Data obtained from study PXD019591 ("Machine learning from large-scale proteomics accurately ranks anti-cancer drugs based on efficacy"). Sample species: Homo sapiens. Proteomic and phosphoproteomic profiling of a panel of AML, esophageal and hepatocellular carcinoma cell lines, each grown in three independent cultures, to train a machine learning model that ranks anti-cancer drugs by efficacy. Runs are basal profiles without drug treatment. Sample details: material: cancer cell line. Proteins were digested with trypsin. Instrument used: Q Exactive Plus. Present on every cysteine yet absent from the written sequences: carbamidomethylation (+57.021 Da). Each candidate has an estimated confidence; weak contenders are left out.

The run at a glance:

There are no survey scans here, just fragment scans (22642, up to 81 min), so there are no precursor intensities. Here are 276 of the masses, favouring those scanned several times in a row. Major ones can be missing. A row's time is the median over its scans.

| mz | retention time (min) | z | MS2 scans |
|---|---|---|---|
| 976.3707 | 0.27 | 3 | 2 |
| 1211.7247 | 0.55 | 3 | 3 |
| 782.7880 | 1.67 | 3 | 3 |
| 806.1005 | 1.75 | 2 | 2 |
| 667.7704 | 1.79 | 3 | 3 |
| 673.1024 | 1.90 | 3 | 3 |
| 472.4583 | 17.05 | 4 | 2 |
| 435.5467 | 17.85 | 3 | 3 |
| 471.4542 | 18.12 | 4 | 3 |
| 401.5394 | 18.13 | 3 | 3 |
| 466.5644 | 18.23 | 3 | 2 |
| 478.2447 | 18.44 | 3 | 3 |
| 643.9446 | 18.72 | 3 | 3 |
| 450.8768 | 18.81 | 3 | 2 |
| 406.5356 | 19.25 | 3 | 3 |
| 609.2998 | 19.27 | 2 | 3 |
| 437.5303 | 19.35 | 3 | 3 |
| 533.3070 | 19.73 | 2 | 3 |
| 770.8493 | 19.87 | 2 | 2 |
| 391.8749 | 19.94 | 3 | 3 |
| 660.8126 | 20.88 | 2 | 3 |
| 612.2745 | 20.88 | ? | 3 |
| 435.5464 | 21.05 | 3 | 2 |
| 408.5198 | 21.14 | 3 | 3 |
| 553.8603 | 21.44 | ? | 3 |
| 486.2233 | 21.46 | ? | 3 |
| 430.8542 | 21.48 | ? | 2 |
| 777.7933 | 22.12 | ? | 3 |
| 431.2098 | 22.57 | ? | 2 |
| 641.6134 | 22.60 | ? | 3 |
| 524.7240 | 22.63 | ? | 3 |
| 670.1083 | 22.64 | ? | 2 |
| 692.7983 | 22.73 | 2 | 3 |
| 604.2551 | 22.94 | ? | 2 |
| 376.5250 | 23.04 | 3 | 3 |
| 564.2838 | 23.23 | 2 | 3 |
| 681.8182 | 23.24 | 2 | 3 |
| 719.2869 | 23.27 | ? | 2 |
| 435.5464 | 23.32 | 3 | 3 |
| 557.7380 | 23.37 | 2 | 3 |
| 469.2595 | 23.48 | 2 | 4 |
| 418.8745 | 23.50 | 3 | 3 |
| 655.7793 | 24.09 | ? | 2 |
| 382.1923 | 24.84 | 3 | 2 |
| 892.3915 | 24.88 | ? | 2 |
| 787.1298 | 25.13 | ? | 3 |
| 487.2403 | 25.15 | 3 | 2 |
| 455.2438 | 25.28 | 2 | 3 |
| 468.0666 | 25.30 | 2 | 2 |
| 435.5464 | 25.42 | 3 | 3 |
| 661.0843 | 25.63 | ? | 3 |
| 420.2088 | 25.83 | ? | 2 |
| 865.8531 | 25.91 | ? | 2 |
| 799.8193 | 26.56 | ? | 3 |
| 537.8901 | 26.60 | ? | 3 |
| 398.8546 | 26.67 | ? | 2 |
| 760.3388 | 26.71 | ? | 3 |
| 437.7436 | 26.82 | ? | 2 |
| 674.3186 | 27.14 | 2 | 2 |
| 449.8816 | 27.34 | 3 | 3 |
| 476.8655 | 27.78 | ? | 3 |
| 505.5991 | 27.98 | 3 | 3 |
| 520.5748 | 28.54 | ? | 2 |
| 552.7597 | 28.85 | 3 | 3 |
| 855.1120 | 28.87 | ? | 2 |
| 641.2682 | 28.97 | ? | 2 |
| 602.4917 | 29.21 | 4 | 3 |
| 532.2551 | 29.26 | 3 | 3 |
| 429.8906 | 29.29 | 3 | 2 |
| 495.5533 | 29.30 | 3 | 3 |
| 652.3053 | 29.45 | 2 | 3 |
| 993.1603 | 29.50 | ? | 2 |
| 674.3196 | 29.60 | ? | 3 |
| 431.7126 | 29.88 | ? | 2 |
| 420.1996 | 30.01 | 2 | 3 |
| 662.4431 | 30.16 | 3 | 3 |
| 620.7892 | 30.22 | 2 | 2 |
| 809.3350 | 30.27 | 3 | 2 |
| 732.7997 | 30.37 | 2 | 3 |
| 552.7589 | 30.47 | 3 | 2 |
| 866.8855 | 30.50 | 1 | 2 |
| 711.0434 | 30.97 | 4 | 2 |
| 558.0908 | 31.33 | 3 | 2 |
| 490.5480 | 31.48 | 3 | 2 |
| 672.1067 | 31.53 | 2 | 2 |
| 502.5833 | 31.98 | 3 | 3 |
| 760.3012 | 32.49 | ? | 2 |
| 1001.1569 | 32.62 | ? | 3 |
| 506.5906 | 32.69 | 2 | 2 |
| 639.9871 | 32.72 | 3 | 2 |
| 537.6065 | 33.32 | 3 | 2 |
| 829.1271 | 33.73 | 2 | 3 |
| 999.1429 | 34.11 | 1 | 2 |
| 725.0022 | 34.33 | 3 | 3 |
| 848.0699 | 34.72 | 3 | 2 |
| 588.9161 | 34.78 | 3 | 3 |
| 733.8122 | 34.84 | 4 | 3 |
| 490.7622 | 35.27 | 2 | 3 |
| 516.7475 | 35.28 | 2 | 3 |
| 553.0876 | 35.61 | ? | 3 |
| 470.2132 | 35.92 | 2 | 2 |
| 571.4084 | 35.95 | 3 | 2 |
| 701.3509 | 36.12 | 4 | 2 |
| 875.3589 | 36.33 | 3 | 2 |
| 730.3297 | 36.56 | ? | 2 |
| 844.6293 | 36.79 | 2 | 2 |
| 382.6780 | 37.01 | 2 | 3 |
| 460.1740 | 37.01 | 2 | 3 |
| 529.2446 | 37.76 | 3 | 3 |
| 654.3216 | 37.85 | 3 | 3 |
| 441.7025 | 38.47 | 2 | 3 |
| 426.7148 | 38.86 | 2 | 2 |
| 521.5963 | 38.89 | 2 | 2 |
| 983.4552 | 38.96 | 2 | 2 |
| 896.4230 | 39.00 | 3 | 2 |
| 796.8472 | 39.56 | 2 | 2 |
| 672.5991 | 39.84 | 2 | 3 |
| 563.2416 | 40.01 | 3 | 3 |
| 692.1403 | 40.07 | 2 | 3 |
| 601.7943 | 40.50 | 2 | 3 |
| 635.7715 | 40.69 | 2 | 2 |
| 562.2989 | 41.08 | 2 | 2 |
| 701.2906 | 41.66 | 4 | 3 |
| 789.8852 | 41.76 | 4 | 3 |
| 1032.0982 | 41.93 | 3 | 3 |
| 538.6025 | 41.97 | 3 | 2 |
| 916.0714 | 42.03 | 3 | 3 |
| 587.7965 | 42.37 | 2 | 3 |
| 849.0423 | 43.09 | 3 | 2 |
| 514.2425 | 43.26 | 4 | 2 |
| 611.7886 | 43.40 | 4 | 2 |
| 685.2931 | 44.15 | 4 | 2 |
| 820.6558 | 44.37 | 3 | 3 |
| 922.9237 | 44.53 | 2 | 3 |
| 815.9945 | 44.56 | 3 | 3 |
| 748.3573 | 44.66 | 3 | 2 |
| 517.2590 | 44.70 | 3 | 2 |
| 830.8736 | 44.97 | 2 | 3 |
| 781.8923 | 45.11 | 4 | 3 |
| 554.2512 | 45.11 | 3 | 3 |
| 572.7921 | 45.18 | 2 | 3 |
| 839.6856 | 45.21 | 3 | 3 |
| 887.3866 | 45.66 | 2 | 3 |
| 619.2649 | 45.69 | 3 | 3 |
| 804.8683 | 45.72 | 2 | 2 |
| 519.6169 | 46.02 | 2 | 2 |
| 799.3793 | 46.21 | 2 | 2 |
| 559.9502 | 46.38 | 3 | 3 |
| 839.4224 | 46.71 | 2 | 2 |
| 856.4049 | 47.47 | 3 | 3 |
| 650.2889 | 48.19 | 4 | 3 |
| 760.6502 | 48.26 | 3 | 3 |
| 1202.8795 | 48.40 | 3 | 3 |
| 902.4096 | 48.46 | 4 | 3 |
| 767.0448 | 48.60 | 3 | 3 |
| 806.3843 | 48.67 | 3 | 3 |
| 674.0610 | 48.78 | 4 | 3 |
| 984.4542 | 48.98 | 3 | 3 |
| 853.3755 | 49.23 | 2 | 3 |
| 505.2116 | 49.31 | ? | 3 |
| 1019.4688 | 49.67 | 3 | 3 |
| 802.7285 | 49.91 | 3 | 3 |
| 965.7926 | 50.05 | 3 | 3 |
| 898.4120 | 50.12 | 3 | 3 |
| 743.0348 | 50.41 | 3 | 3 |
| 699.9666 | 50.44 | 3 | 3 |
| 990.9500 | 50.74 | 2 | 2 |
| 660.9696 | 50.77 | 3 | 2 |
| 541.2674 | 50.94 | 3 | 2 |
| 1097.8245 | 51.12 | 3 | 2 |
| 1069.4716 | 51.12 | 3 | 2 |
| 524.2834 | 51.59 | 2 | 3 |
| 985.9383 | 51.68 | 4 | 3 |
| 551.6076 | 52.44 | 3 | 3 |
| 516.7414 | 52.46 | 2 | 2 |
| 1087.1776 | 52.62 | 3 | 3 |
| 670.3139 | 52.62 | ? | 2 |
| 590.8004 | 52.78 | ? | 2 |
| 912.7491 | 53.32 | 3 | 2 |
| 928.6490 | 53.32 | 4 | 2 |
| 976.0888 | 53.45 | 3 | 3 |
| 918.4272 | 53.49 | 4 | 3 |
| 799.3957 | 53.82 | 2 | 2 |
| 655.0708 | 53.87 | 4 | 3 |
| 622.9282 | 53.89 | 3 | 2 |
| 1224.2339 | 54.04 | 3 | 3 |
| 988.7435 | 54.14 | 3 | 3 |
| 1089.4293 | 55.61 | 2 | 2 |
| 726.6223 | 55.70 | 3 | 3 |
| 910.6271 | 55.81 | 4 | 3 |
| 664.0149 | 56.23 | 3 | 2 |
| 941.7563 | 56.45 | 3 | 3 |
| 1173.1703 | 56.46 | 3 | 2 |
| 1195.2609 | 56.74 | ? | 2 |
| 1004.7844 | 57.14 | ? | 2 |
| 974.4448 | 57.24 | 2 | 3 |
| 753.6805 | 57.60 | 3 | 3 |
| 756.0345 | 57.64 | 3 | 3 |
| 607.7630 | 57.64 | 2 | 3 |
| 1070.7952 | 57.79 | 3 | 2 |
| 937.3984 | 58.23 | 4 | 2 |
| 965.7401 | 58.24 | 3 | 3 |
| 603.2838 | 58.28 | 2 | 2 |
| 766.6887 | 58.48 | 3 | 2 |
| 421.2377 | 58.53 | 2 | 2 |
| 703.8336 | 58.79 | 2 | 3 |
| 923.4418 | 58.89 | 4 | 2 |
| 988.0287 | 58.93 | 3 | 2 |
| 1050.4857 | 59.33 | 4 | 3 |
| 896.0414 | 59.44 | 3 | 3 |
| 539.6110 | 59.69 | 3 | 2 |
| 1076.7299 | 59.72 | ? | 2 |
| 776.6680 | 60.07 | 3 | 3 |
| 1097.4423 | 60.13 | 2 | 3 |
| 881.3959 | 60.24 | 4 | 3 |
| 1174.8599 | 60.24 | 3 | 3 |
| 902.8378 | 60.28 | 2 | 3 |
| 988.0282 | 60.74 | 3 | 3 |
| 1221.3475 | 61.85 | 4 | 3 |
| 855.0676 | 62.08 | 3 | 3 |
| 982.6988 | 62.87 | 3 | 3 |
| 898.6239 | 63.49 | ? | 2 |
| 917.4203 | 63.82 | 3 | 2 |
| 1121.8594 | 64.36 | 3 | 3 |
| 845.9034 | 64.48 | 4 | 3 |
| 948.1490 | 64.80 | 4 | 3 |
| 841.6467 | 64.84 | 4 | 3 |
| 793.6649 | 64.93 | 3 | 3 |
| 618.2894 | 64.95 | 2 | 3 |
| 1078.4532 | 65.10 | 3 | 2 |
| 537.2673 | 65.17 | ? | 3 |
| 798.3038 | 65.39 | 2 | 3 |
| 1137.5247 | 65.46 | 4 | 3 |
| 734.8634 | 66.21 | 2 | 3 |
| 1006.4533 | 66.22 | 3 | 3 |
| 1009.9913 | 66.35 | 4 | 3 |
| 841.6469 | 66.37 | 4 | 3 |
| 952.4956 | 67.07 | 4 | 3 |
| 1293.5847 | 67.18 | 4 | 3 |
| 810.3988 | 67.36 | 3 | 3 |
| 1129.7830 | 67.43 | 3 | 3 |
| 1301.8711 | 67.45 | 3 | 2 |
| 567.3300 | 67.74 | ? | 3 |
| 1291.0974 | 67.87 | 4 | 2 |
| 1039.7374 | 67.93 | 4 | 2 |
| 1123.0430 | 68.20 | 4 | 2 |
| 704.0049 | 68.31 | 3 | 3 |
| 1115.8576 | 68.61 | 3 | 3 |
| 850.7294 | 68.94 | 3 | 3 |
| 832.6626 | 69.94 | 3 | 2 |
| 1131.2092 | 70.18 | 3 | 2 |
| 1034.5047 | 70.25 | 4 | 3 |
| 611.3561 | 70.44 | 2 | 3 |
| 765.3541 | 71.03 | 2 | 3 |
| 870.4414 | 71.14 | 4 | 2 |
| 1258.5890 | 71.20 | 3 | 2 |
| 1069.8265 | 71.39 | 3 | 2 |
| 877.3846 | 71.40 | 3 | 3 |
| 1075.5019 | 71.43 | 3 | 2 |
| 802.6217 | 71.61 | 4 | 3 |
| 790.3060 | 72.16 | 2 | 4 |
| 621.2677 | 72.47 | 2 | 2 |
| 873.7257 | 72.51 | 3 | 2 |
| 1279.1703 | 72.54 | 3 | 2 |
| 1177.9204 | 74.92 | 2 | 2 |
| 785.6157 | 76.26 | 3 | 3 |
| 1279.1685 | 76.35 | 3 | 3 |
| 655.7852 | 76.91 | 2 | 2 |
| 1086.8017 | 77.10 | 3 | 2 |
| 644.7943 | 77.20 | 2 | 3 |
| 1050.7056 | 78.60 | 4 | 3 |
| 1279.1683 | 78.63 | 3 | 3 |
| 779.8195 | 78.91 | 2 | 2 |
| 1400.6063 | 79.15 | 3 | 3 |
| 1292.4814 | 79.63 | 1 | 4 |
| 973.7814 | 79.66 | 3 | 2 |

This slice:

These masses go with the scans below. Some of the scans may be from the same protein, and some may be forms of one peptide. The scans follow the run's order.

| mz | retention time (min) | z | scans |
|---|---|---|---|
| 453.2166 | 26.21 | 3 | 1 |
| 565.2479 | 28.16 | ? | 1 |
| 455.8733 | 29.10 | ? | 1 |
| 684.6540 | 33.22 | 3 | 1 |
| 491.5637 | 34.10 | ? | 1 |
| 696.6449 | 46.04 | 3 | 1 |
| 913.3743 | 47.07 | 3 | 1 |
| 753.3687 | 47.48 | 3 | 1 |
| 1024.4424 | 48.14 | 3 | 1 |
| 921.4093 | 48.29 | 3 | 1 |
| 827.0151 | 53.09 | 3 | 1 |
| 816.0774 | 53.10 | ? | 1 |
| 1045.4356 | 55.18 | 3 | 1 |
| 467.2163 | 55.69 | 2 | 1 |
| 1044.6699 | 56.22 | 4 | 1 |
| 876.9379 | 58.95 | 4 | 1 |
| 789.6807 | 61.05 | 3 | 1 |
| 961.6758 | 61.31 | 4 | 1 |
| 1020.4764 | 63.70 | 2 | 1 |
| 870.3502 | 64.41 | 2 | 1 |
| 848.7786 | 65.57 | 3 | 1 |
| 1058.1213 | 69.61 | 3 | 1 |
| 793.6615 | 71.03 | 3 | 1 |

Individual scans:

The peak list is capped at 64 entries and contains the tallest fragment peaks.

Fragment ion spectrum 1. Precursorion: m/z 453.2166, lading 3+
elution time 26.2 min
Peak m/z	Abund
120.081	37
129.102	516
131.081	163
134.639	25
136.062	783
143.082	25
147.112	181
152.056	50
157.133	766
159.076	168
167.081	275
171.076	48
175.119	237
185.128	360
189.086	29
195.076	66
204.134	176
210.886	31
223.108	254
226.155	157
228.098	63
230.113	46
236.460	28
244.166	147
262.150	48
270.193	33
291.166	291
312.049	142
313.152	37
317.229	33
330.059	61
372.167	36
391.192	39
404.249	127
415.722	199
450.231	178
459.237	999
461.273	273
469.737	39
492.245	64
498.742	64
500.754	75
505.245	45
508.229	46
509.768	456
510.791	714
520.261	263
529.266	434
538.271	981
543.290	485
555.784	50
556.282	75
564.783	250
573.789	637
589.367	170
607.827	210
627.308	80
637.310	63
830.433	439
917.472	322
Proposed sequence: LAGTSGS[Phospho]DKGLSGK
Posterior probability: 0.98
Also possible: none
Source protein: Thymocyte nuclear protein 1 (THYN1, Q9P016)
Fragment annotation: y1-H2O+ at 129.10, internal GT-CO at 131.08, y1+ at 147.11, a2+ at 157.13, internal GT at 159.08, internal TS-H2O at 171.08, b2+ at 185.13, internal TS at 189.09, y2+ at 204.13, internal AGT at 230.11, y3+ at 291.17, y4+ at 404.25, y9-H3PO4++ at 415.72, y10-H3PO4++ at 459.24, y5+ at 461.27, y10++ at 508.23, y11-H3PO4++ at 509.77, y12-H3PO4++ at 538.27, y13-H3PO4++ at 573.79, y6+ at 589.37, y9-H3PO4+ at 830.43, y10-H3PO4+ at 917.47

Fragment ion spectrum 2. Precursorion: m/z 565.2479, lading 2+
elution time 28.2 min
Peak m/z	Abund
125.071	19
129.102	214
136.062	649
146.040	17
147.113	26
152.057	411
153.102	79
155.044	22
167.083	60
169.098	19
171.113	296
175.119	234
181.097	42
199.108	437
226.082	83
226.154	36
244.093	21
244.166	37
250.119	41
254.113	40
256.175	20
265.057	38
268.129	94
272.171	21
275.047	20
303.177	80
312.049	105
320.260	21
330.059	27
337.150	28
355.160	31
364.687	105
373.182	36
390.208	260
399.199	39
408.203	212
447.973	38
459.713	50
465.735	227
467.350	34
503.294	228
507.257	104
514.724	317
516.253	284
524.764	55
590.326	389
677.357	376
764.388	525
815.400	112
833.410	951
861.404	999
Proposed sequence: TPS[Phospho]SSSLSQR
Posterior probability: 0.99
Also possible: none
Source protein: Rac GTPase-activating protein 1 (RACGAP1, Q9H0H5)
Fragment annotation: a2+ at 171.11, y1+ at 175.12, b2-H2O+ at 181.10, b2+ at 199.11, internal PS[Phospho] at 265.06, b3-H3PO4+ at 268.13, y2+ at 303.18, b4-H3PO4+ at 355.16, y3-NH3+ at 373.18, y3+ at 390.21, y9-H3PO4++ at 465.74, y4+ at 503.29, y9++ at 514.72, y5+ at 590.33, y6+ at 677.36, y7+ at 764.39, y8-H3PO4+ at 833.41

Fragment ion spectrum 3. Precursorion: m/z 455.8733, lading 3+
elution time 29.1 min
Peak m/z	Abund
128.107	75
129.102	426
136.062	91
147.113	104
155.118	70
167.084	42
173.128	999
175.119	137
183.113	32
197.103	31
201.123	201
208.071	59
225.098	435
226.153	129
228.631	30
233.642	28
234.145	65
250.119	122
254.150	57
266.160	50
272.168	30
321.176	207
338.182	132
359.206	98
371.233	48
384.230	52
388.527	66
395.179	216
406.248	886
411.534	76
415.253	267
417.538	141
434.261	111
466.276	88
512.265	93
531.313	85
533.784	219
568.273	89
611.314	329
Proposed sequence: SHISDQS[Phospho]PLSSK
Posterior probability: 0.95
Also possible: SHIS[Phospho]DQSPLSSK - 0.05
The fragments leave the site open.
Source protein: Lamina-associated polypeptide 2, isoform alpha (TMPO, P42166)
Fragment annotation (top candidate): y1-H2O+ at 129.10, y1+ at 147.11, a2+ at 197.10, b2+ at 225.10, y2+ at 234.15, y5++ at 266.16, y3+ at 321.18, b3+ at 338.18, y4+ at 434.26, y5+ at 531.31

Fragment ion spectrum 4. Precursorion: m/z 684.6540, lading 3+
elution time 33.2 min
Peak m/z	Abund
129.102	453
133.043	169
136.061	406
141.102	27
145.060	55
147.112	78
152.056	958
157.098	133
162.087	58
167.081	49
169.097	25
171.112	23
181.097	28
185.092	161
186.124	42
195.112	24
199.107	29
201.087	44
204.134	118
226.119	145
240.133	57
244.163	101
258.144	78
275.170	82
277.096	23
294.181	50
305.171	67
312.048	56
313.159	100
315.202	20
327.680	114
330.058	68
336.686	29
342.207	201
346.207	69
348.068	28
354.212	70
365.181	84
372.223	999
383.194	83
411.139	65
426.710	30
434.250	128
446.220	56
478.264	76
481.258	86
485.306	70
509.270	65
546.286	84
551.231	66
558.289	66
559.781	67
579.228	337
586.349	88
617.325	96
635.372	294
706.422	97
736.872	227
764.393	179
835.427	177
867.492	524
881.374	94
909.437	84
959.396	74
Proposed sequence: KVSSSS[Phospho]PQSGCPSPTIPAGK
Posterior probability: 0.50
Also possible: KVSSS[Phospho]SPQSGCPSPTIPAGK - 0.25; KVSS[Phospho]SSPQSGCPSPTIPAGK - 0.15
The fragments leave the site open.
Source protein: Putative Polycomb group protein ASXL2 (ASXL2, Q76L83)
Fragment annotation (top candidate): y1-H2O+ at 129.10, imm(C(cam)) at 133.04, y1+ at 147.11, y2-H2O+ at 186.12, y2+ at 204.13, internal PAG at 226.12, y3-NH3+ at 258.14, y3+ at 275.17, b3+ at 315.20, y7++ at 342.21, y4-H2O+ at 354.21, y4+ at 372.22, internal PSPT at 383.19, y9++ at 434.25, y5+ at 485.31, b6-H3PO4+ at 558.29, y6+ at 586.35, y9+ at 867.49, b8+ at 881.37

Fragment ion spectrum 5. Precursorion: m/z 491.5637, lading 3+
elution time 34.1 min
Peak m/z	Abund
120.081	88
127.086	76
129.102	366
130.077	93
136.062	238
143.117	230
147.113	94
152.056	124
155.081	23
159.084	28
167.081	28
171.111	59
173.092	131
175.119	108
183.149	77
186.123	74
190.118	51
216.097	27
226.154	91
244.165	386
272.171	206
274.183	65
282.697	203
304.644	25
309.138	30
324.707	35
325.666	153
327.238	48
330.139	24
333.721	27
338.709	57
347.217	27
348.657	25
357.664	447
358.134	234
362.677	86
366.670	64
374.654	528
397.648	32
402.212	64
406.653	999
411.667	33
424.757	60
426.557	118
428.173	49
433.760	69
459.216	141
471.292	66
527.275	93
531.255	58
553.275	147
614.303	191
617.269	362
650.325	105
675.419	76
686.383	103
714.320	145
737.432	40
Proposed sequence: KGS[Phospho]FEGTSQNLPK
Posterior probability: 0.50
Also possible: KGSFEGT[Phospho]SQNLPK - 0.35; another sequence or form - 0.15
The fragments leave the site open.
Source protein: Zinc finger CCHC domain-containing protein 9 (ZCCHC9, Q8N567)
Fragment annotation (top candidate): imm(F) at 120.08, y1-H2O+ at 129.10, y1+ at 147.11, b2+ at 186.12, y2-H2O+ at 226.15, y2+ at 244.17, b4-H3PO4+ at 402.21, y4+ at 471.29, b5-H3PO4+ at 531.26, y6+ at 686.38

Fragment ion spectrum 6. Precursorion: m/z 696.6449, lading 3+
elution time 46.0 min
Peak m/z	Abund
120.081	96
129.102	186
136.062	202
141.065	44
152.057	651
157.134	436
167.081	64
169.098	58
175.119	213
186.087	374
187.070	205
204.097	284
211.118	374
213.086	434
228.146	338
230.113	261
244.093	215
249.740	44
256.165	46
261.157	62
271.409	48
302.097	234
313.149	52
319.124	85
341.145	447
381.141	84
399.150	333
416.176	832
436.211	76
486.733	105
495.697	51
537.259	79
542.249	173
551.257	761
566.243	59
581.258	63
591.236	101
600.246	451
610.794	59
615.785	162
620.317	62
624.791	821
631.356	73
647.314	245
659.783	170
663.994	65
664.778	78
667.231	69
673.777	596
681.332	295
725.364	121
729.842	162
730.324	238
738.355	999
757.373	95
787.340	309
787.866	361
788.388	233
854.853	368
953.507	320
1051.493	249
Proposed sequence: ARPPS[Phospho]EHNTEFLNVPDQG
Posterior probability: 0.99
Also possible: none
Source protein: Unconventional myosin-If (MYO1F, O00160)
Fragment annotation: imm(F) at 120.08, y2-H2O+ at 186.09, y2-NH3+ at 187.07, y2+ at 204.10, b2-NH3+ at 211.12, internal PD at 213.09, b2+ at 228.15, internal DQ at 244.09, y3-NH3+ at 302.10, y3+ at 319.12, internal PDQ at 341.15, y4-NH3+ at 399.15, y4+ at 416.18, b8-H3PO4++ at 436.21, b9-H3PO4++ at 486.73, b10-H3PO4++ at 551.26, b10-H2O++ at 591.24, b10++ at 600.25, b6-H3PO4+ at 620.32, b11-H3PO4++ at 624.79, precursor-H3PO4+++ at 663.99, b11-H2O++ at 664.78, b11++ at 673.78, b12-H3PO4++ at 681.33, b12++ at 730.32, b13-H3PO4++ at 738.36, b7-H3PO4+ at 757.37, b13++ at 787.34

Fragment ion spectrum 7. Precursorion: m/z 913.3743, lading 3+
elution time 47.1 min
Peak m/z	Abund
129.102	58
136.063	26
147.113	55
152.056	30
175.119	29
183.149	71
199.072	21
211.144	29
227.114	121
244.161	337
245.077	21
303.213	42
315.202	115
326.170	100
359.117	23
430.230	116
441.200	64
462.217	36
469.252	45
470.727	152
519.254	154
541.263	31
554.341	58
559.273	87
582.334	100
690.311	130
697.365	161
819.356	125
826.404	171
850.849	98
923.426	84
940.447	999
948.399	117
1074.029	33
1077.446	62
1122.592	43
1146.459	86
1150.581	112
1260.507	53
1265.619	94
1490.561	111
Proposed sequence: SRPQIDENPLDDNS[Phospho]EEEMEDAPK
Posterior probability: 0.99
Also possible: none
Source protein: DnaJ homolog subfamily C member 21 (DNAJC21, Q5F1R6)
Fragment annotation: y1-H2O+ at 129.10, y1+ at 147.11, internal PL-CO at 183.15, internal PL at 211.14, b2-NH3+ at 227.11, y2+ at 244.16, internal DE at 245.08, y3+ at 315.20, internal PLD at 326.17, internal DEN at 359.12, y4+ at 430.23, internal PLDD at 441.20, b8-NH3++ at 462.22, b4+ at 469.25, b8++ at 470.73, b9++ at 519.25, y5-H2O+ at 541.26, a5+ at 554.34, y5+ at 559.27, b5+ at 582.33, y6+ at 690.31, b6+ at 697.37, y7+ at 819.36, b7+ at 826.40, y15-H3PO4++ at 850.85, b8-NH3+ at 923.43, b8+ at 940.45, y8+ at 948.40, y9+ at 1077.45, a10+ at 1122.59, y10-H3PO4+ at 1146.46, b10+ at 1150.58, y11-H3PO4+ at 1260.51, b11+ at 1265.62, y13-H3PO4+ at 1490.56

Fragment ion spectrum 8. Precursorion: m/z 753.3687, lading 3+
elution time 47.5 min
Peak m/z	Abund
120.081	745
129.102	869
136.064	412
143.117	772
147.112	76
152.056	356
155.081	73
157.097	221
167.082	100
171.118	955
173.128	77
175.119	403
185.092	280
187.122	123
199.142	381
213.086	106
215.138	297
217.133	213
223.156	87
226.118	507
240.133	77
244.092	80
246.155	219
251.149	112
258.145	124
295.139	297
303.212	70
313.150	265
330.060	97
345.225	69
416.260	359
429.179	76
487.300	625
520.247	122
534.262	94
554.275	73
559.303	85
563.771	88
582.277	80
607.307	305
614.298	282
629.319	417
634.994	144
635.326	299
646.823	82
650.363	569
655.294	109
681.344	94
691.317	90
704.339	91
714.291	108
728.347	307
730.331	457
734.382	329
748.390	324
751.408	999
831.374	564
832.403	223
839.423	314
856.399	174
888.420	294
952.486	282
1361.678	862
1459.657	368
Proposed sequence: AVSPQSTKPMAES[Phospho]ITYAAVAR
Posterior probability: 0.98
Also possible: none
Source protein: Leukocyte-associated immunoglobulin-like receptor 1 (LAIR1, Q6GTX8)
Fragment annotation: a2+ at 143.12, y1+ at 175.12, b3-H2O+ at 240.13, y2+ at 246.16, b3+ at 258.15, internal SPQ-H2O at 295.14, internal SPQ at 313.15, y3+ at 345.23, y4+ at 416.26, internal PMAE at 429.18, y5+ at 487.30, b12++ at 614.30, y6+ at 650.36, y13-H3PO4++ at 681.34, y13++ at 730.33, y7-NH3+ at 734.38, y7+ at 751.41, y16-H3PO4++ at 839.42, y16++ at 888.42, y13-H3PO4+ at 1361.68, y13+ at 1459.66

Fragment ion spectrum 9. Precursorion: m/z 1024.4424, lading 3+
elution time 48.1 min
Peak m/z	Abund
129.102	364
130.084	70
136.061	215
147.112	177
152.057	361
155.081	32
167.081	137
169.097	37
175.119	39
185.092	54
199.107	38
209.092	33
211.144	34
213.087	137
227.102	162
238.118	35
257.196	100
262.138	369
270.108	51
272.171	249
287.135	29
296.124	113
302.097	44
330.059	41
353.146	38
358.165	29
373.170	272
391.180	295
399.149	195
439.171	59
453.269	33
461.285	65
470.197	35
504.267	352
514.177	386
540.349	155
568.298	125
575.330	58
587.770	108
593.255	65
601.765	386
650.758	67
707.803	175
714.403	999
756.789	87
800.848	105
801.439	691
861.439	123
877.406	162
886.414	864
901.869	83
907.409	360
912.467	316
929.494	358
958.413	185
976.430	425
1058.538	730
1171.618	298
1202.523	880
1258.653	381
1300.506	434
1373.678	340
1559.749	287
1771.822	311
Proposed sequence: KKGFNGCDS[Phospho]PEPDGEDSLEQSPLLEDK
Posterior probability: 0.99
Also possible: none
Source protein: Myocyte-specific enhancer factor 2D (MEF2D, Q14814)
Fragment annotation: b2++ at 129.10, y1-NH3+ at 130.08, y1+ at 147.11, internal SP-H2O at 167.08, internal SP at 185.09, internal PE-CO at 199.11, internal PE-H2O at 209.09, internal PL at 211.14, internal PD at 213.09, internal PE at 227.10, b2+ at 257.20, y2+ at 262.14, internal PDG at 270.11, internal DGE at 302.10, y3-H2O+ at 373.17, y3+ at 391.18, internal EPDG at 399.15, internal PLLE at 453.27, b4+ at 461.29, y4+ at 504.27, internal PDGED at 514.18, internal PLLED at 568.30, b5+ at 575.33, b11-H3PO4++ at 601.77, b11++ at 650.76, b13-H3PO4++ at 707.80, y6+ at 714.40, b13++ at 756.79, b15-H3PO4++ at 800.85, y7+ at 801.44, y16-H2O++ at 877.41, y16++ at 886.41, b17-H3PO4++ at 901.87, b8+ at 907.41, y8-NH3+ at 912.47, y8+ at 929.49, b18-H3PO4++ at 958.41, b9-H3PO4+ at 976.43, y9+ at 1058.54, y10+ at 1171.62, b11-H3PO4+ at 1202.52, y11+ at 1258.65, b11+ at 1300.51, y12+ at 1373.68, y14+ at 1559.75, y16+ at 1771.82

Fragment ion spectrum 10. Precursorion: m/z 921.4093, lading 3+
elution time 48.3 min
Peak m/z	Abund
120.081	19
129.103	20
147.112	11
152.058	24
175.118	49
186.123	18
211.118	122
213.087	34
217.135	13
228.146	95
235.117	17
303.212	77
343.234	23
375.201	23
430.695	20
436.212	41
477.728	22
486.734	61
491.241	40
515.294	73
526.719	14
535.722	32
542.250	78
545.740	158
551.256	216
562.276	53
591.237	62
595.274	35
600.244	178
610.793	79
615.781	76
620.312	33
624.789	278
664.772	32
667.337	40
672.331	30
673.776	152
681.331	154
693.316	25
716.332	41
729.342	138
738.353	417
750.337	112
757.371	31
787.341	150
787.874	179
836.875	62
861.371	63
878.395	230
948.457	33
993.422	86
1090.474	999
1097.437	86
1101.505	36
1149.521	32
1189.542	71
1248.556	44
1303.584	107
Compared with scan 6, this peptide measures about 674.29 Da heavier. The peaks in common include scan 6's b2+, b10++, b11++ and b13++. Shifted by that mass: scan 6's y2+ to 878.40 (y8+ here), y3+ to 993.42 (y9+ here), y4+ to 1090.47 (y10+ here).
Proposed sequence: ARPPS[Phospho]EHNTEFLNVPDQGMAGMQR
Posterior probability: 0.98
Also possible: none
Source protein: Unconventional myosin-If (MYO1F, O00160)
Fragment annotation: imm(F) at 120.08, y1+ at 175.12, b2-NH3+ at 211.12, internal PD at 213.09, b2+ at 228.15, internal FLN at 375.20, b8-H3PO4++ at 436.21, b9-H3PO4++ at 486.73, y4+ at 491.24, b9-H2O++ at 526.72, b9++ at 535.72, y10++ at 545.74, b10-H3PO4++ at 551.26, y5+ at 562.28, b10-H2O++ at 591.24, y11++ at 595.27, b10++ at 600.24, b6-H3PO4+ at 620.31, b11-H3PO4++ at 624.79, b11-H2O++ at 664.77, b11++ at 673.78, b12-H3PO4++ at 681.33, y6+ at 693.32, b13-H3PO4++ at 738.35, y7+ at 750.34, b7-H3PO4+ at 757.37, b13++ at 787.34, b14++ at 836.88, y8-NH3+ at 861.37, y8+ at 878.40, y9+ at 993.42, y10+ at 1090.47, b10-H3PO4+ at 1101.51, y11+ at 1189.54, y12+ at 1303.58

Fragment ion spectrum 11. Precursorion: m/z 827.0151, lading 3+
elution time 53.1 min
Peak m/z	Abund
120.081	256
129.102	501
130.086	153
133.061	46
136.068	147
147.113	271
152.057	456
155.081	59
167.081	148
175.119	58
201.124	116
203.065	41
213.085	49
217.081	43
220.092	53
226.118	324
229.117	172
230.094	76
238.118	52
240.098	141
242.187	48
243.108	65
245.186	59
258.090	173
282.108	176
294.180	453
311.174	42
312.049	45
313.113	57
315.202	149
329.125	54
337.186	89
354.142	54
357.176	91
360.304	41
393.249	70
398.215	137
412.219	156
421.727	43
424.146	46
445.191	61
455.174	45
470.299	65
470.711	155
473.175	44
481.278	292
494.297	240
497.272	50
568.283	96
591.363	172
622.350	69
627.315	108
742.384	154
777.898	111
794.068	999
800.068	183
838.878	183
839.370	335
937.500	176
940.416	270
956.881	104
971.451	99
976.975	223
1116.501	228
Proposed sequence: VEQNSEPCAGSSS[Phospho]ESDLQTVFK
Posterior probability: 0.50
Also possible: VEQNSEPCAGSS[Phospho]SESDLQTVFK - 0.15; VEQNSEPCAGS[Phospho]SSESDLQTVFK - 0.10; VEQNS[Phospho]EPCAGSSSESDLQTVFK - 0.10; another sequence or form - 0.15
The fragments leave the site open.
Source protein: Putative E3 ubiquitin-protein ligase UBR7 (UBR7, Q8N806)
Fragment annotation (top candidate): imm(F) at 120.08, y1-H2O+ at 129.10, y1-NH3+ at 130.09, y1+ at 147.11, a2+ at 201.12, b2+ at 229.12, y2+ at 294.18, internal PCA at 329.13, b3+ at 357.18, y3+ at 393.25, internal ESDL at 445.19, y4+ at 494.30, y10-H3PO4++ at 568.28, y5+ at 622.35, y8+ at 937.50

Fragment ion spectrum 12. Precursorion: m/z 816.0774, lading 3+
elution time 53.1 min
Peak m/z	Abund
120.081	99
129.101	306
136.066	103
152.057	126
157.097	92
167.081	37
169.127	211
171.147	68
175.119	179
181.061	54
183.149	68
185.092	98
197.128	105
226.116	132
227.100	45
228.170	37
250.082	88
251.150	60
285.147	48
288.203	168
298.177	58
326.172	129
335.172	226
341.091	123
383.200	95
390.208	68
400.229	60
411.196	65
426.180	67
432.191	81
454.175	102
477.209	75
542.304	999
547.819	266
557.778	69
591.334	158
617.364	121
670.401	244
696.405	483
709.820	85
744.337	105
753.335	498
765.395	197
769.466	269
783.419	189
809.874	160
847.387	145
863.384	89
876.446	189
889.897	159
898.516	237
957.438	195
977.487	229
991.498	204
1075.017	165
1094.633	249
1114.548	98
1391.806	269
Proposed sequence: S[Phospho]SSQSTFHIPLSPVEVKPGNVR
Posterior probability: 0.25
Also possible: SS[Phospho]SQSTFHIPLSPVEVKPGNVR - 0.20; SSSQS[Phospho]TFHIPLSPVEVKPGNVR - 0.20; SSS[Phospho]QSTFHIPLSPVEVKPGNVR - 0.15; another sequence or form - 0.20
The fragments leave the site open.
Source protein: Rho guanine nucleotide exchange factor 11 (ARHGEF11, O15085), if the peptide is right
Fragment annotation (top candidate): imm(F) at 120.08, internal SP-CO at 157.10, internal SP-H2O at 167.08, y1+ at 175.12, internal SP at 185.09, internal PV at 197.13, internal VK at 228.17, internal HI at 251.15, internal PLS at 298.18, internal PVE at 326.17, y5+ at 542.30, y10++ at 547.82, y11++ at 591.33, y6+ at 670.40, y13++ at 696.41, y7+ at 769.47, precursor-H3PO4+++ at 783.42, y8+ at 898.52, b9-H3PO4+ at 957.44, y10+ at 1094.63, y13+ at 1391.81

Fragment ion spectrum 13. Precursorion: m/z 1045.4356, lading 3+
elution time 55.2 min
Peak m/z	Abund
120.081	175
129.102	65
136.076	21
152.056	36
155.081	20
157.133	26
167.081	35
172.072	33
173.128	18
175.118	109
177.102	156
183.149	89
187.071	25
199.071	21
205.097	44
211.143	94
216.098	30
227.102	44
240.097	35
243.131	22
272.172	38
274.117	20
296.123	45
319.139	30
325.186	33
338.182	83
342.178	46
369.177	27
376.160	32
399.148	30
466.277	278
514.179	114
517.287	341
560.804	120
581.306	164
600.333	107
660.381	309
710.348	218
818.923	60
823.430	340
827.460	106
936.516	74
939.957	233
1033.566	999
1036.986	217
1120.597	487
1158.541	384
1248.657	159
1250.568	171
Proposed sequence: GFNGCDS[Phospho]PEPDGEDSLEQSPLLEDKYR
Posterior probability: 0.80
Also possible: GFNGCDSPEPDGEDS[Phospho]LEQSPLLEDKYR - 0.15
The fragments leave the site open.
Source protein: Myocyte-specific enhancer factor 2D (MEF2D, Q14814)
Fragment annotation (top candidate): imm(F) at 120.08, imm(Y) at 136.08, internal NG at 172.07, y1+ at 175.12, a2+ at 177.10, internal PL-CO at 183.15, internal GE at 187.07, b2+ at 205.10, internal PL at 211.14, internal QS at 216.10, internal PE at 227.10, internal LE at 243.13, b3+ at 319.14, y2+ at 338.18, b4+ at 376.16, internal EPDG at 399.15, y3+ at 466.28, internal PDGED at 514.18, y8++ at 517.29, y9++ at 560.80, y4+ at 581.31, y5+ at 710.35, y6+ at 823.43, y7+ at 936.52, y16++ at 939.96, y8+ at 1033.57, y18-H2O++ at 1036.99, y9+ at 1120.60, y10+ at 1248.66

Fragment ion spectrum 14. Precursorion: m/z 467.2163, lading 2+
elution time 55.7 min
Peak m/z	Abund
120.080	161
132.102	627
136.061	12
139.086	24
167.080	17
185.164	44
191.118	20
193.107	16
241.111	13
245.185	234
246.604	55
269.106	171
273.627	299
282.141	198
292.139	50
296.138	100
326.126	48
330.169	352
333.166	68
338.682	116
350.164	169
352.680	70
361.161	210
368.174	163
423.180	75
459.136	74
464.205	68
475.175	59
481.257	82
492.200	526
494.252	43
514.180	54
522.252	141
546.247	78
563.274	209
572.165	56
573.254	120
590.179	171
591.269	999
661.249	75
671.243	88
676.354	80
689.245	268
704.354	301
Proposed sequence: no peptide assigned

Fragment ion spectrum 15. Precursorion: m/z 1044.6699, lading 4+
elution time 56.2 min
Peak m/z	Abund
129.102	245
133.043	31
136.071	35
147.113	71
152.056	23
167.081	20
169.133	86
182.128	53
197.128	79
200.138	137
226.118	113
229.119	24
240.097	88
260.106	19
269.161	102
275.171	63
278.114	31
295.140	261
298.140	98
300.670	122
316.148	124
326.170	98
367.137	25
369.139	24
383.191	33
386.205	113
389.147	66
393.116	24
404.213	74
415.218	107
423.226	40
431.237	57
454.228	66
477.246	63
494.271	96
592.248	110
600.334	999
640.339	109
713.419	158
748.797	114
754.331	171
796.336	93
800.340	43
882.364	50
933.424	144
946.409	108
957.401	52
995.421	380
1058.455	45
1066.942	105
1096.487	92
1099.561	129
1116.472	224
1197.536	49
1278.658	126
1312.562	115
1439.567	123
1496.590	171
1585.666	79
Proposed sequence: unidentified

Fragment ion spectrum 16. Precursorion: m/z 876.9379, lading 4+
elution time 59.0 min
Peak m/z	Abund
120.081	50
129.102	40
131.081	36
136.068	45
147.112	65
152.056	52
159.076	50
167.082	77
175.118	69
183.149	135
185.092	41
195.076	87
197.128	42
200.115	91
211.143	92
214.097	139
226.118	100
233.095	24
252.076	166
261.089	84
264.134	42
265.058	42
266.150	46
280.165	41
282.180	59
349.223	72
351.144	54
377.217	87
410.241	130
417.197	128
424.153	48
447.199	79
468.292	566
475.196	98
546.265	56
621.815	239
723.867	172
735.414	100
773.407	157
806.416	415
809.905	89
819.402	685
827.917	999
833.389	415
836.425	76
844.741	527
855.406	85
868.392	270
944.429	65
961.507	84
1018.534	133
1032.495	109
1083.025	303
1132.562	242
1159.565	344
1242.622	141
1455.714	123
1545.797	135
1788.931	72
Proposed sequence: GSVPS[Phospho]PSPRPQALDATQVPSPLPLAQPST[Phospho]PPVR
Posterior probability: 0.20
Also possible: GSVPSPS[Phospho]PRPQALDATQVPSPLPLAQPST[Phospho]PPVR - 0.15; GSVPS[Phospho]PSPRPQALDATQVPSPLPLAQPS[Phospho]TPPVR - 0.10; GSVPSPS[Phospho]PRPQALDATQVPSPLPLAQPS[Phospho]TPPVR - 0.05; another sequence or form - 0.50
The fragments leave the site open.
Source protein: Mediator of RNA polymerase II transcription subunit 26 (MED26, O95402), if the peptide is right
Fragment annotation (top candidate): y1+ at 175.12, b3-H2O+ at 226.12, internal PLA at 282.18, internal PQAL at 410.24, y7++ at 417.20, y4+ at 468.29, internal T[Phospho]PPV at 475.20, y11++ at 621.82, y7-H3PO4+ at 735.41, y7+ at 833.39, b17-H3PO4++ at 836.43, y8-NH3+ at 944.43, y19++ at 1018.53, y9+ at 1032.50, y11+ at 1242.62

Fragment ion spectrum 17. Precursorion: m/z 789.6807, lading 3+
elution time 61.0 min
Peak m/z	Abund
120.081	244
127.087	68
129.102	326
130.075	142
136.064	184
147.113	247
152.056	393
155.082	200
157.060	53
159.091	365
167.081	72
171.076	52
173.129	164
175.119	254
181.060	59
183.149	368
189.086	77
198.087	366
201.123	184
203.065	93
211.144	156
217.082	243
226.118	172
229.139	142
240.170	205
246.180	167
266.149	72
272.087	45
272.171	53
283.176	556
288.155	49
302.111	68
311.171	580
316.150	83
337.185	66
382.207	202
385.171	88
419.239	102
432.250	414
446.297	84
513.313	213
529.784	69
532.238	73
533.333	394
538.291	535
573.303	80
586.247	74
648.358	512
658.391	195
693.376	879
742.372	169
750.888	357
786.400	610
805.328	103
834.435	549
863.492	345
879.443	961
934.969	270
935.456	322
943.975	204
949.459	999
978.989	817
Proposed sequence: SDIS[Phospho]FDKTDESLDWDSSLVK
Posterior probability: 0.70
Also possible: SDISFDKTDES[Phospho]LDWDSSLVK - 0.15; SDISFDKT[Phospho]DESLDWDSSLVK - 0.10
The fragments leave the site open.
Source protein: Rac GTPase-activating protein 1 (RACGAP1, Q9H0H5)
Fragment annotation (top candidate): imm(F) at 120.08, y1-H2O+ at 129.10, y1+ at 147.11, imm(W) at 159.09, b2+ at 203.07, y2+ at 246.18, a3+ at 288.16, b3+ at 316.15, b4-H3PO4+ at 385.17, y4+ at 446.30, b5-H3PO4+ at 532.24, y5+ at 533.33, y6+ at 648.36, y7+ at 834.44, y8+ at 949.46

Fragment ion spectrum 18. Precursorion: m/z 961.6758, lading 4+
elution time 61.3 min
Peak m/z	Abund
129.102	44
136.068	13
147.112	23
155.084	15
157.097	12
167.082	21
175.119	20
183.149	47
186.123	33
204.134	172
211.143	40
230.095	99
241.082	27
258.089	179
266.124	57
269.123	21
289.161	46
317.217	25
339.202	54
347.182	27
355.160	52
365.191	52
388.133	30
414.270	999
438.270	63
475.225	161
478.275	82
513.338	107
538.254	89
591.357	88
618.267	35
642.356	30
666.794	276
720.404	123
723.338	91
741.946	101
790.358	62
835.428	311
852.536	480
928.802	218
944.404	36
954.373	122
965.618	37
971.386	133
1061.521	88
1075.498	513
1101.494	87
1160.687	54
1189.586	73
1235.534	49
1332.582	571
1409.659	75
Proposed sequence: HQVLLEDPEQEGS[Phospho]AEEEELGVLPCPSTSLDGENR
Posterior probability: 0.99
Also possible: none
Source protein: Rho guanine nucleotide exchange factor 11 (ARHGEF11, O15085)
Fragment annotation: internal GV-CO at 129.10, internal GV at 157.10, y1+ at 175.12, internal LP-CO at 183.15, internal LP at 211.14, internal PC-CO at 230.10, internal PC at 258.09, b2+ at 266.12, y2+ at 289.16, b3-H2O+ at 347.18, internal PEQ at 355.16, b3+ at 365.19, internal EEE at 388.13, y4+ at 475.23, b4+ at 478.28, y10++ at 538.25, b5+ at 591.36, y11++ at 618.27, y12++ at 666.79, b6+ at 720.40, y13++ at 723.34, y7+ at 790.36, b7+ at 835.43, b9+ at 1061.52, y10+ at 1075.50, b20-H3PO4++ at 1101.49, b10+ at 1189.59, y11+ at 1235.53, y12+ at 1332.58

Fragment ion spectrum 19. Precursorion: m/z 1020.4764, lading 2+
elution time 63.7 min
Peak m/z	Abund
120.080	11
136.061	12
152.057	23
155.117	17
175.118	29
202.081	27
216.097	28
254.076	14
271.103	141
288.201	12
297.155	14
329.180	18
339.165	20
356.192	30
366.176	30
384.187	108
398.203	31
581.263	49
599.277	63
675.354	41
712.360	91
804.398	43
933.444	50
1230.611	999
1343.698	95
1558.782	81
Proposed sequence: SNS[Phospho]ISQIPSLEEMQQLR
Posterior probability: 0.90
Also possible: S[Phospho]NSISQIPSLEEMQQLR - 0.05
The fragments leave the site open.
Source protein: TGF-beta-activated kinase 1 and MAP3K7-binding protein 2 (TAB2, Q9NYJ8)
Fragment annotation (top candidate): y1+ at 175.12, b2+ at 202.08, internal SQ at 216.10, b3-H3PO4+ at 271.10, y2+ at 288.20, internal ISQ at 329.18, b4-H3PO4+ at 384.19, b6-H3PO4+ at 599.28, y5+ at 675.35, b7-H3PO4+ at 712.36, y6+ at 804.40, y7+ at 933.44, y10+ at 1230.61, y11+ at 1343.70, y13+ at 1558.78

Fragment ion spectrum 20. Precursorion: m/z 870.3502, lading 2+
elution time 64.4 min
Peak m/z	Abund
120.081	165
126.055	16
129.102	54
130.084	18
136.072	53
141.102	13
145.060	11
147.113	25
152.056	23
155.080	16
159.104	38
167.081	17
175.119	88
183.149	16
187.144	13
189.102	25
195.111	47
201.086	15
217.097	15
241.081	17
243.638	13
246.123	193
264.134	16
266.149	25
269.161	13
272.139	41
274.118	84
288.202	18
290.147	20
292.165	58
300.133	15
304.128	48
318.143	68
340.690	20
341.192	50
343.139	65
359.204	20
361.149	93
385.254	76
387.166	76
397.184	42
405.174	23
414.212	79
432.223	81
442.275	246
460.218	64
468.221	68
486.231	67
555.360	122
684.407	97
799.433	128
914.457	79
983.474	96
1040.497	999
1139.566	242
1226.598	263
Proposed sequence: TS[Phospho]FSVGS[Phospho]DDELGPIR
Posterior probability: 0.65
Also possible: T[Phospho]SFSVGS[Phospho]DDELGPIR - 0.30
The fragments leave the site open.
Source protein: Rho GTPase-activating protein 35 (ARHGAP35, Q9NRY4)
Fragment annotation (top candidate): imm(F) at 120.08, internal GP at 155.08, y1+ at 175.12, y2+ at 288.20, b3-H3PO4+ at 318.14, y3+ at 385.25, b4-H3PO4+ at 405.17, y4+ at 442.28, y5+ at 555.36, y6+ at 684.41, y7+ at 799.43, y8+ at 914.46, y9-H3PO4+ at 983.47, y10-H3PO4+ at 1040.50, y11-H3PO4+ at 1139.57, y12-H3PO4+ at 1226.60

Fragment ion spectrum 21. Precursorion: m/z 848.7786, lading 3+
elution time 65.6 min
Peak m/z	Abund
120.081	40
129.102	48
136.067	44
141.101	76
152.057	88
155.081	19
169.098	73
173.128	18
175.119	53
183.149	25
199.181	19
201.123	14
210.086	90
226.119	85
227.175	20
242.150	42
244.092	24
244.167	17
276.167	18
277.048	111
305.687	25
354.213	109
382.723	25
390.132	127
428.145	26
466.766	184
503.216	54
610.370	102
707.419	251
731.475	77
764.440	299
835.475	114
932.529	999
Proposed sequence: EATTEFSVDARALTQTGGPHVKAR at M+2
Posterior probability: 0.50
Also possible: another sequence or form - 0.50
Source protein: Filamin-A (FLNA, P21333), if the peptide is right
Fragment annotation: imm(F) at 120.08, y1+ at 175.12, y5++ at 305.69, y6++ at 354.21, y7++ at 382.72, y5+ at 610.37, y6+ at 707.42, y7+ at 764.44

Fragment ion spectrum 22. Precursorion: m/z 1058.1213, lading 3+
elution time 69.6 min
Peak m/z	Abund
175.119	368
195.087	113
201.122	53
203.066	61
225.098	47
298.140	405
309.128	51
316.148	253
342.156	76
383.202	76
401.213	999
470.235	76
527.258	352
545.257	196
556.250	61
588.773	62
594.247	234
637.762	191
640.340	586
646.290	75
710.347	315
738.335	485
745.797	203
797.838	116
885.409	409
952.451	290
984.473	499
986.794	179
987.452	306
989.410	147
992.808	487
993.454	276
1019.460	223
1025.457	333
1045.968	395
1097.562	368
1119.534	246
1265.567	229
Proposed sequence: DSLLDGHFVLATLSDTDSHS[Phospho]QDLGS[Phospho]PER
Posterior probability: 0.90
Also possible: DSLLDGHFVLATLSDTDS[Phospho]HSQDLGS[Phospho]PER - 0.10
The fragments leave the site open.
Source protein: Cell cycle checkpoint control protein RAD9A (RAD9A, Q99638)
Fragment annotation (top candidate): y1+ at 175.12, internal GH at 195.09, internal SL at 201.12, b2+ at 203.07, internal SH at 225.10, b3-H2O+ at 298.14, b3+ at 316.15, internal GHF at 342.16, y3-H2O+ at 383.20, y3+ at 401.21, y4-H3PO4+ at 470.24, y5-H3PO4+ at 527.26, y10-H3PO4++ at 594.25, y11-H3PO4++ at 637.76, y6-H3PO4+ at 640.34, a7+ at 710.35, b7+ at 738.34, y13-H3PO4++ at 745.80, b8+ at 885.41, b9+ at 984.47, y18-H3PO4++ at 989.41, precursor-H3PO4+++ at 1025.46, y19-H3PO4++ at 1045.97, b10+ at 1097.56, b23-H2O++ at 1265.57

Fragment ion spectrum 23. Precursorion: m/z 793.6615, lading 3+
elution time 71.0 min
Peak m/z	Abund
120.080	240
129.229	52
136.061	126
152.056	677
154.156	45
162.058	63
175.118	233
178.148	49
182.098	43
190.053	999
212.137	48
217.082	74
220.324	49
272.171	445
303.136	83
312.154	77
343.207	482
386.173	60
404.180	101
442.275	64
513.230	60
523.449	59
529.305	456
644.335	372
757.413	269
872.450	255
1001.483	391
Proposed sequence: [Acetyl]-M[Oxidation]LTDSGGGGTS[Phospho]FEEDLDSVAPR
Posterior probability: 0.50
Also possible: [Acetyl]-M[Oxidation]LTDS[Phospho]GGGGTSFEEDLDSVAPR - 0.25; [Acetyl]-M[Oxidation]LTDSGGGGT[Phospho]SFEEDLDSVAPR - 0.15; [Acetyl]-M[Oxidation]LT[Phospho]DSGGGGTSFEEDLDSVAPR - 0.05
The fragments leave the site open.
Source protein: Isoform 6 of Ankyrin repeat and KH domain-containing protein 1 (ANKHD1, Q8IWZ3-6) (or a close relative)
Fragment annotation (top candidate): imm(F) at 120.08, a1+ at 162.06, y1+ at 175.12, b1+ at 190.05, internal TD at 217.08, y2+ at 272.17, b2+ at 303.14, y3+ at 343.21, b3-H2O+ at 386.17, b3+ at 404.18, y4+ at 442.28, y5+ at 529.31, y6+ at 644.34, y7+ at 757.41, y8+ at 872.45, y9+ at 1001.48

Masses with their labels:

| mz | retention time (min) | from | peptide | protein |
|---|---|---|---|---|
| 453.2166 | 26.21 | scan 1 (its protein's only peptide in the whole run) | LAGTSGS[Phospho]DKGLSGK | THYN1 (rests on one peptide) |
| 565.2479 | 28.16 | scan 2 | TPS[Phospho]SSSLSQR | RACGAP1 |
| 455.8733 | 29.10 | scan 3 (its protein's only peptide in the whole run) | SHISDQS[Phospho]PLSSK (site uncertain) | TMPO (rests on one peptide) |
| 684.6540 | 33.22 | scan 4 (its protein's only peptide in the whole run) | KVSSSS[Phospho]PQSGCPSPTIPAGK (site uncertain) | ASXL2 (rests on one peptide) |
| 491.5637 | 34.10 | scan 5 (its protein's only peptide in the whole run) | KGS[Phospho]FEGTSQNLPK (site uncertain) | ZCCHC9 (rests on one peptide) |
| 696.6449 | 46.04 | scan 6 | ARPPS[Phospho]EHNTEFLNVPDQG | MYO1F |
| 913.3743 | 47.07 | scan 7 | SRPQIDENPLDDNS[Phospho]EEEMEDAPK | DNAJC21 |
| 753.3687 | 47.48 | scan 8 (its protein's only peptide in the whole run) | AVSPQSTKPMAES[Phospho]ITYAAVAR | LAIR1 (rests on one peptide) |
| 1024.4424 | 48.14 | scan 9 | KKGFNGCDS[Phospho]PEPDGEDSLEQSPLLEDK | MEF2D |
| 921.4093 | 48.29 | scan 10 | ARPPS[Phospho]EHNTEFLNVPDQGMAGMQR | MYO1F |
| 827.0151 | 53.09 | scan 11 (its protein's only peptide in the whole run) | VEQNSEPCAGSSS[Phospho]ESDLQTVFK (site uncertain) | UBR7 (rests on one peptide) |
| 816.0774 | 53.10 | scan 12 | S[Phospho]SSQSTFHIPLSPVEVKPGNVR (only a guess) | ARHGEF11, if the peptide is right |
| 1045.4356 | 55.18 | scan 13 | GFNGCDS[Phospho]PEPDGEDSLEQSPLLEDKYR (site uncertain) | MEF2D |
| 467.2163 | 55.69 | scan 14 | unknown | - |
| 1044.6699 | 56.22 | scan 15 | unknown | - |
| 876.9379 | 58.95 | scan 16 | GSVPS[Phospho]PSPRPQALDATQVPSPLPLAQPST[Phospho]PPVR (only a guess) | MED26, if the peptide is right |
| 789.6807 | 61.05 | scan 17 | SDIS[Phospho]FDKTDESLDWDSSLVK (site uncertain) | RACGAP1 |
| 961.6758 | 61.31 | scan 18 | HQVLLEDPEQEGS[Phospho]AEEEELGVLPCPSTSLDGENR | ARHGEF11 |
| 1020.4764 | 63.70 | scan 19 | SNS[Phospho]ISQIPSLEEMQQLR (site uncertain) | TAB2 |
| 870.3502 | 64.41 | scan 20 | TS[Phospho]FSVGS[Phospho]DDELGPIR (site uncertain) | ARHGAP35 |
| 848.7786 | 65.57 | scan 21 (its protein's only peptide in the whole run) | EATTEFSVDARALTQTGGPHVKAR at M+2 (uncertain) | FLNA, if the peptide is right (rests on one peptide) |
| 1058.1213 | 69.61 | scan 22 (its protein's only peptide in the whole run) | DSLLDGHFVLATLSDTDSHS[Phospho]QDLGS[Phospho]PER (site uncertain) | RAD9A (rests on one peptide) |
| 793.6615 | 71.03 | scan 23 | [Acetyl]-M[Oxidation]LTDSGGGGTS[Phospho]FEEDLDSVAPR (site uncertain) | ANKHD1 (or a close relative) |

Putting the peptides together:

- Scans 2 and 17: 2 peptides of Rac GTPase-activating protein 1 (RACGAP1, Q9H0H5). These scans cover residues 154-173 and 588-597 of its 632 residues.
- Scans 6 and 10: 2 peptides of Unconventional myosin-If (MYO1F, O00160). These scans cover residues 997-1020 of its 1098 residues.
- Scans 9 and 13: 2 peptides of Myocyte-specific enhancer factor 2D (MEF2D, Q14814). These scans cover residues 90-118 of its 521 residues.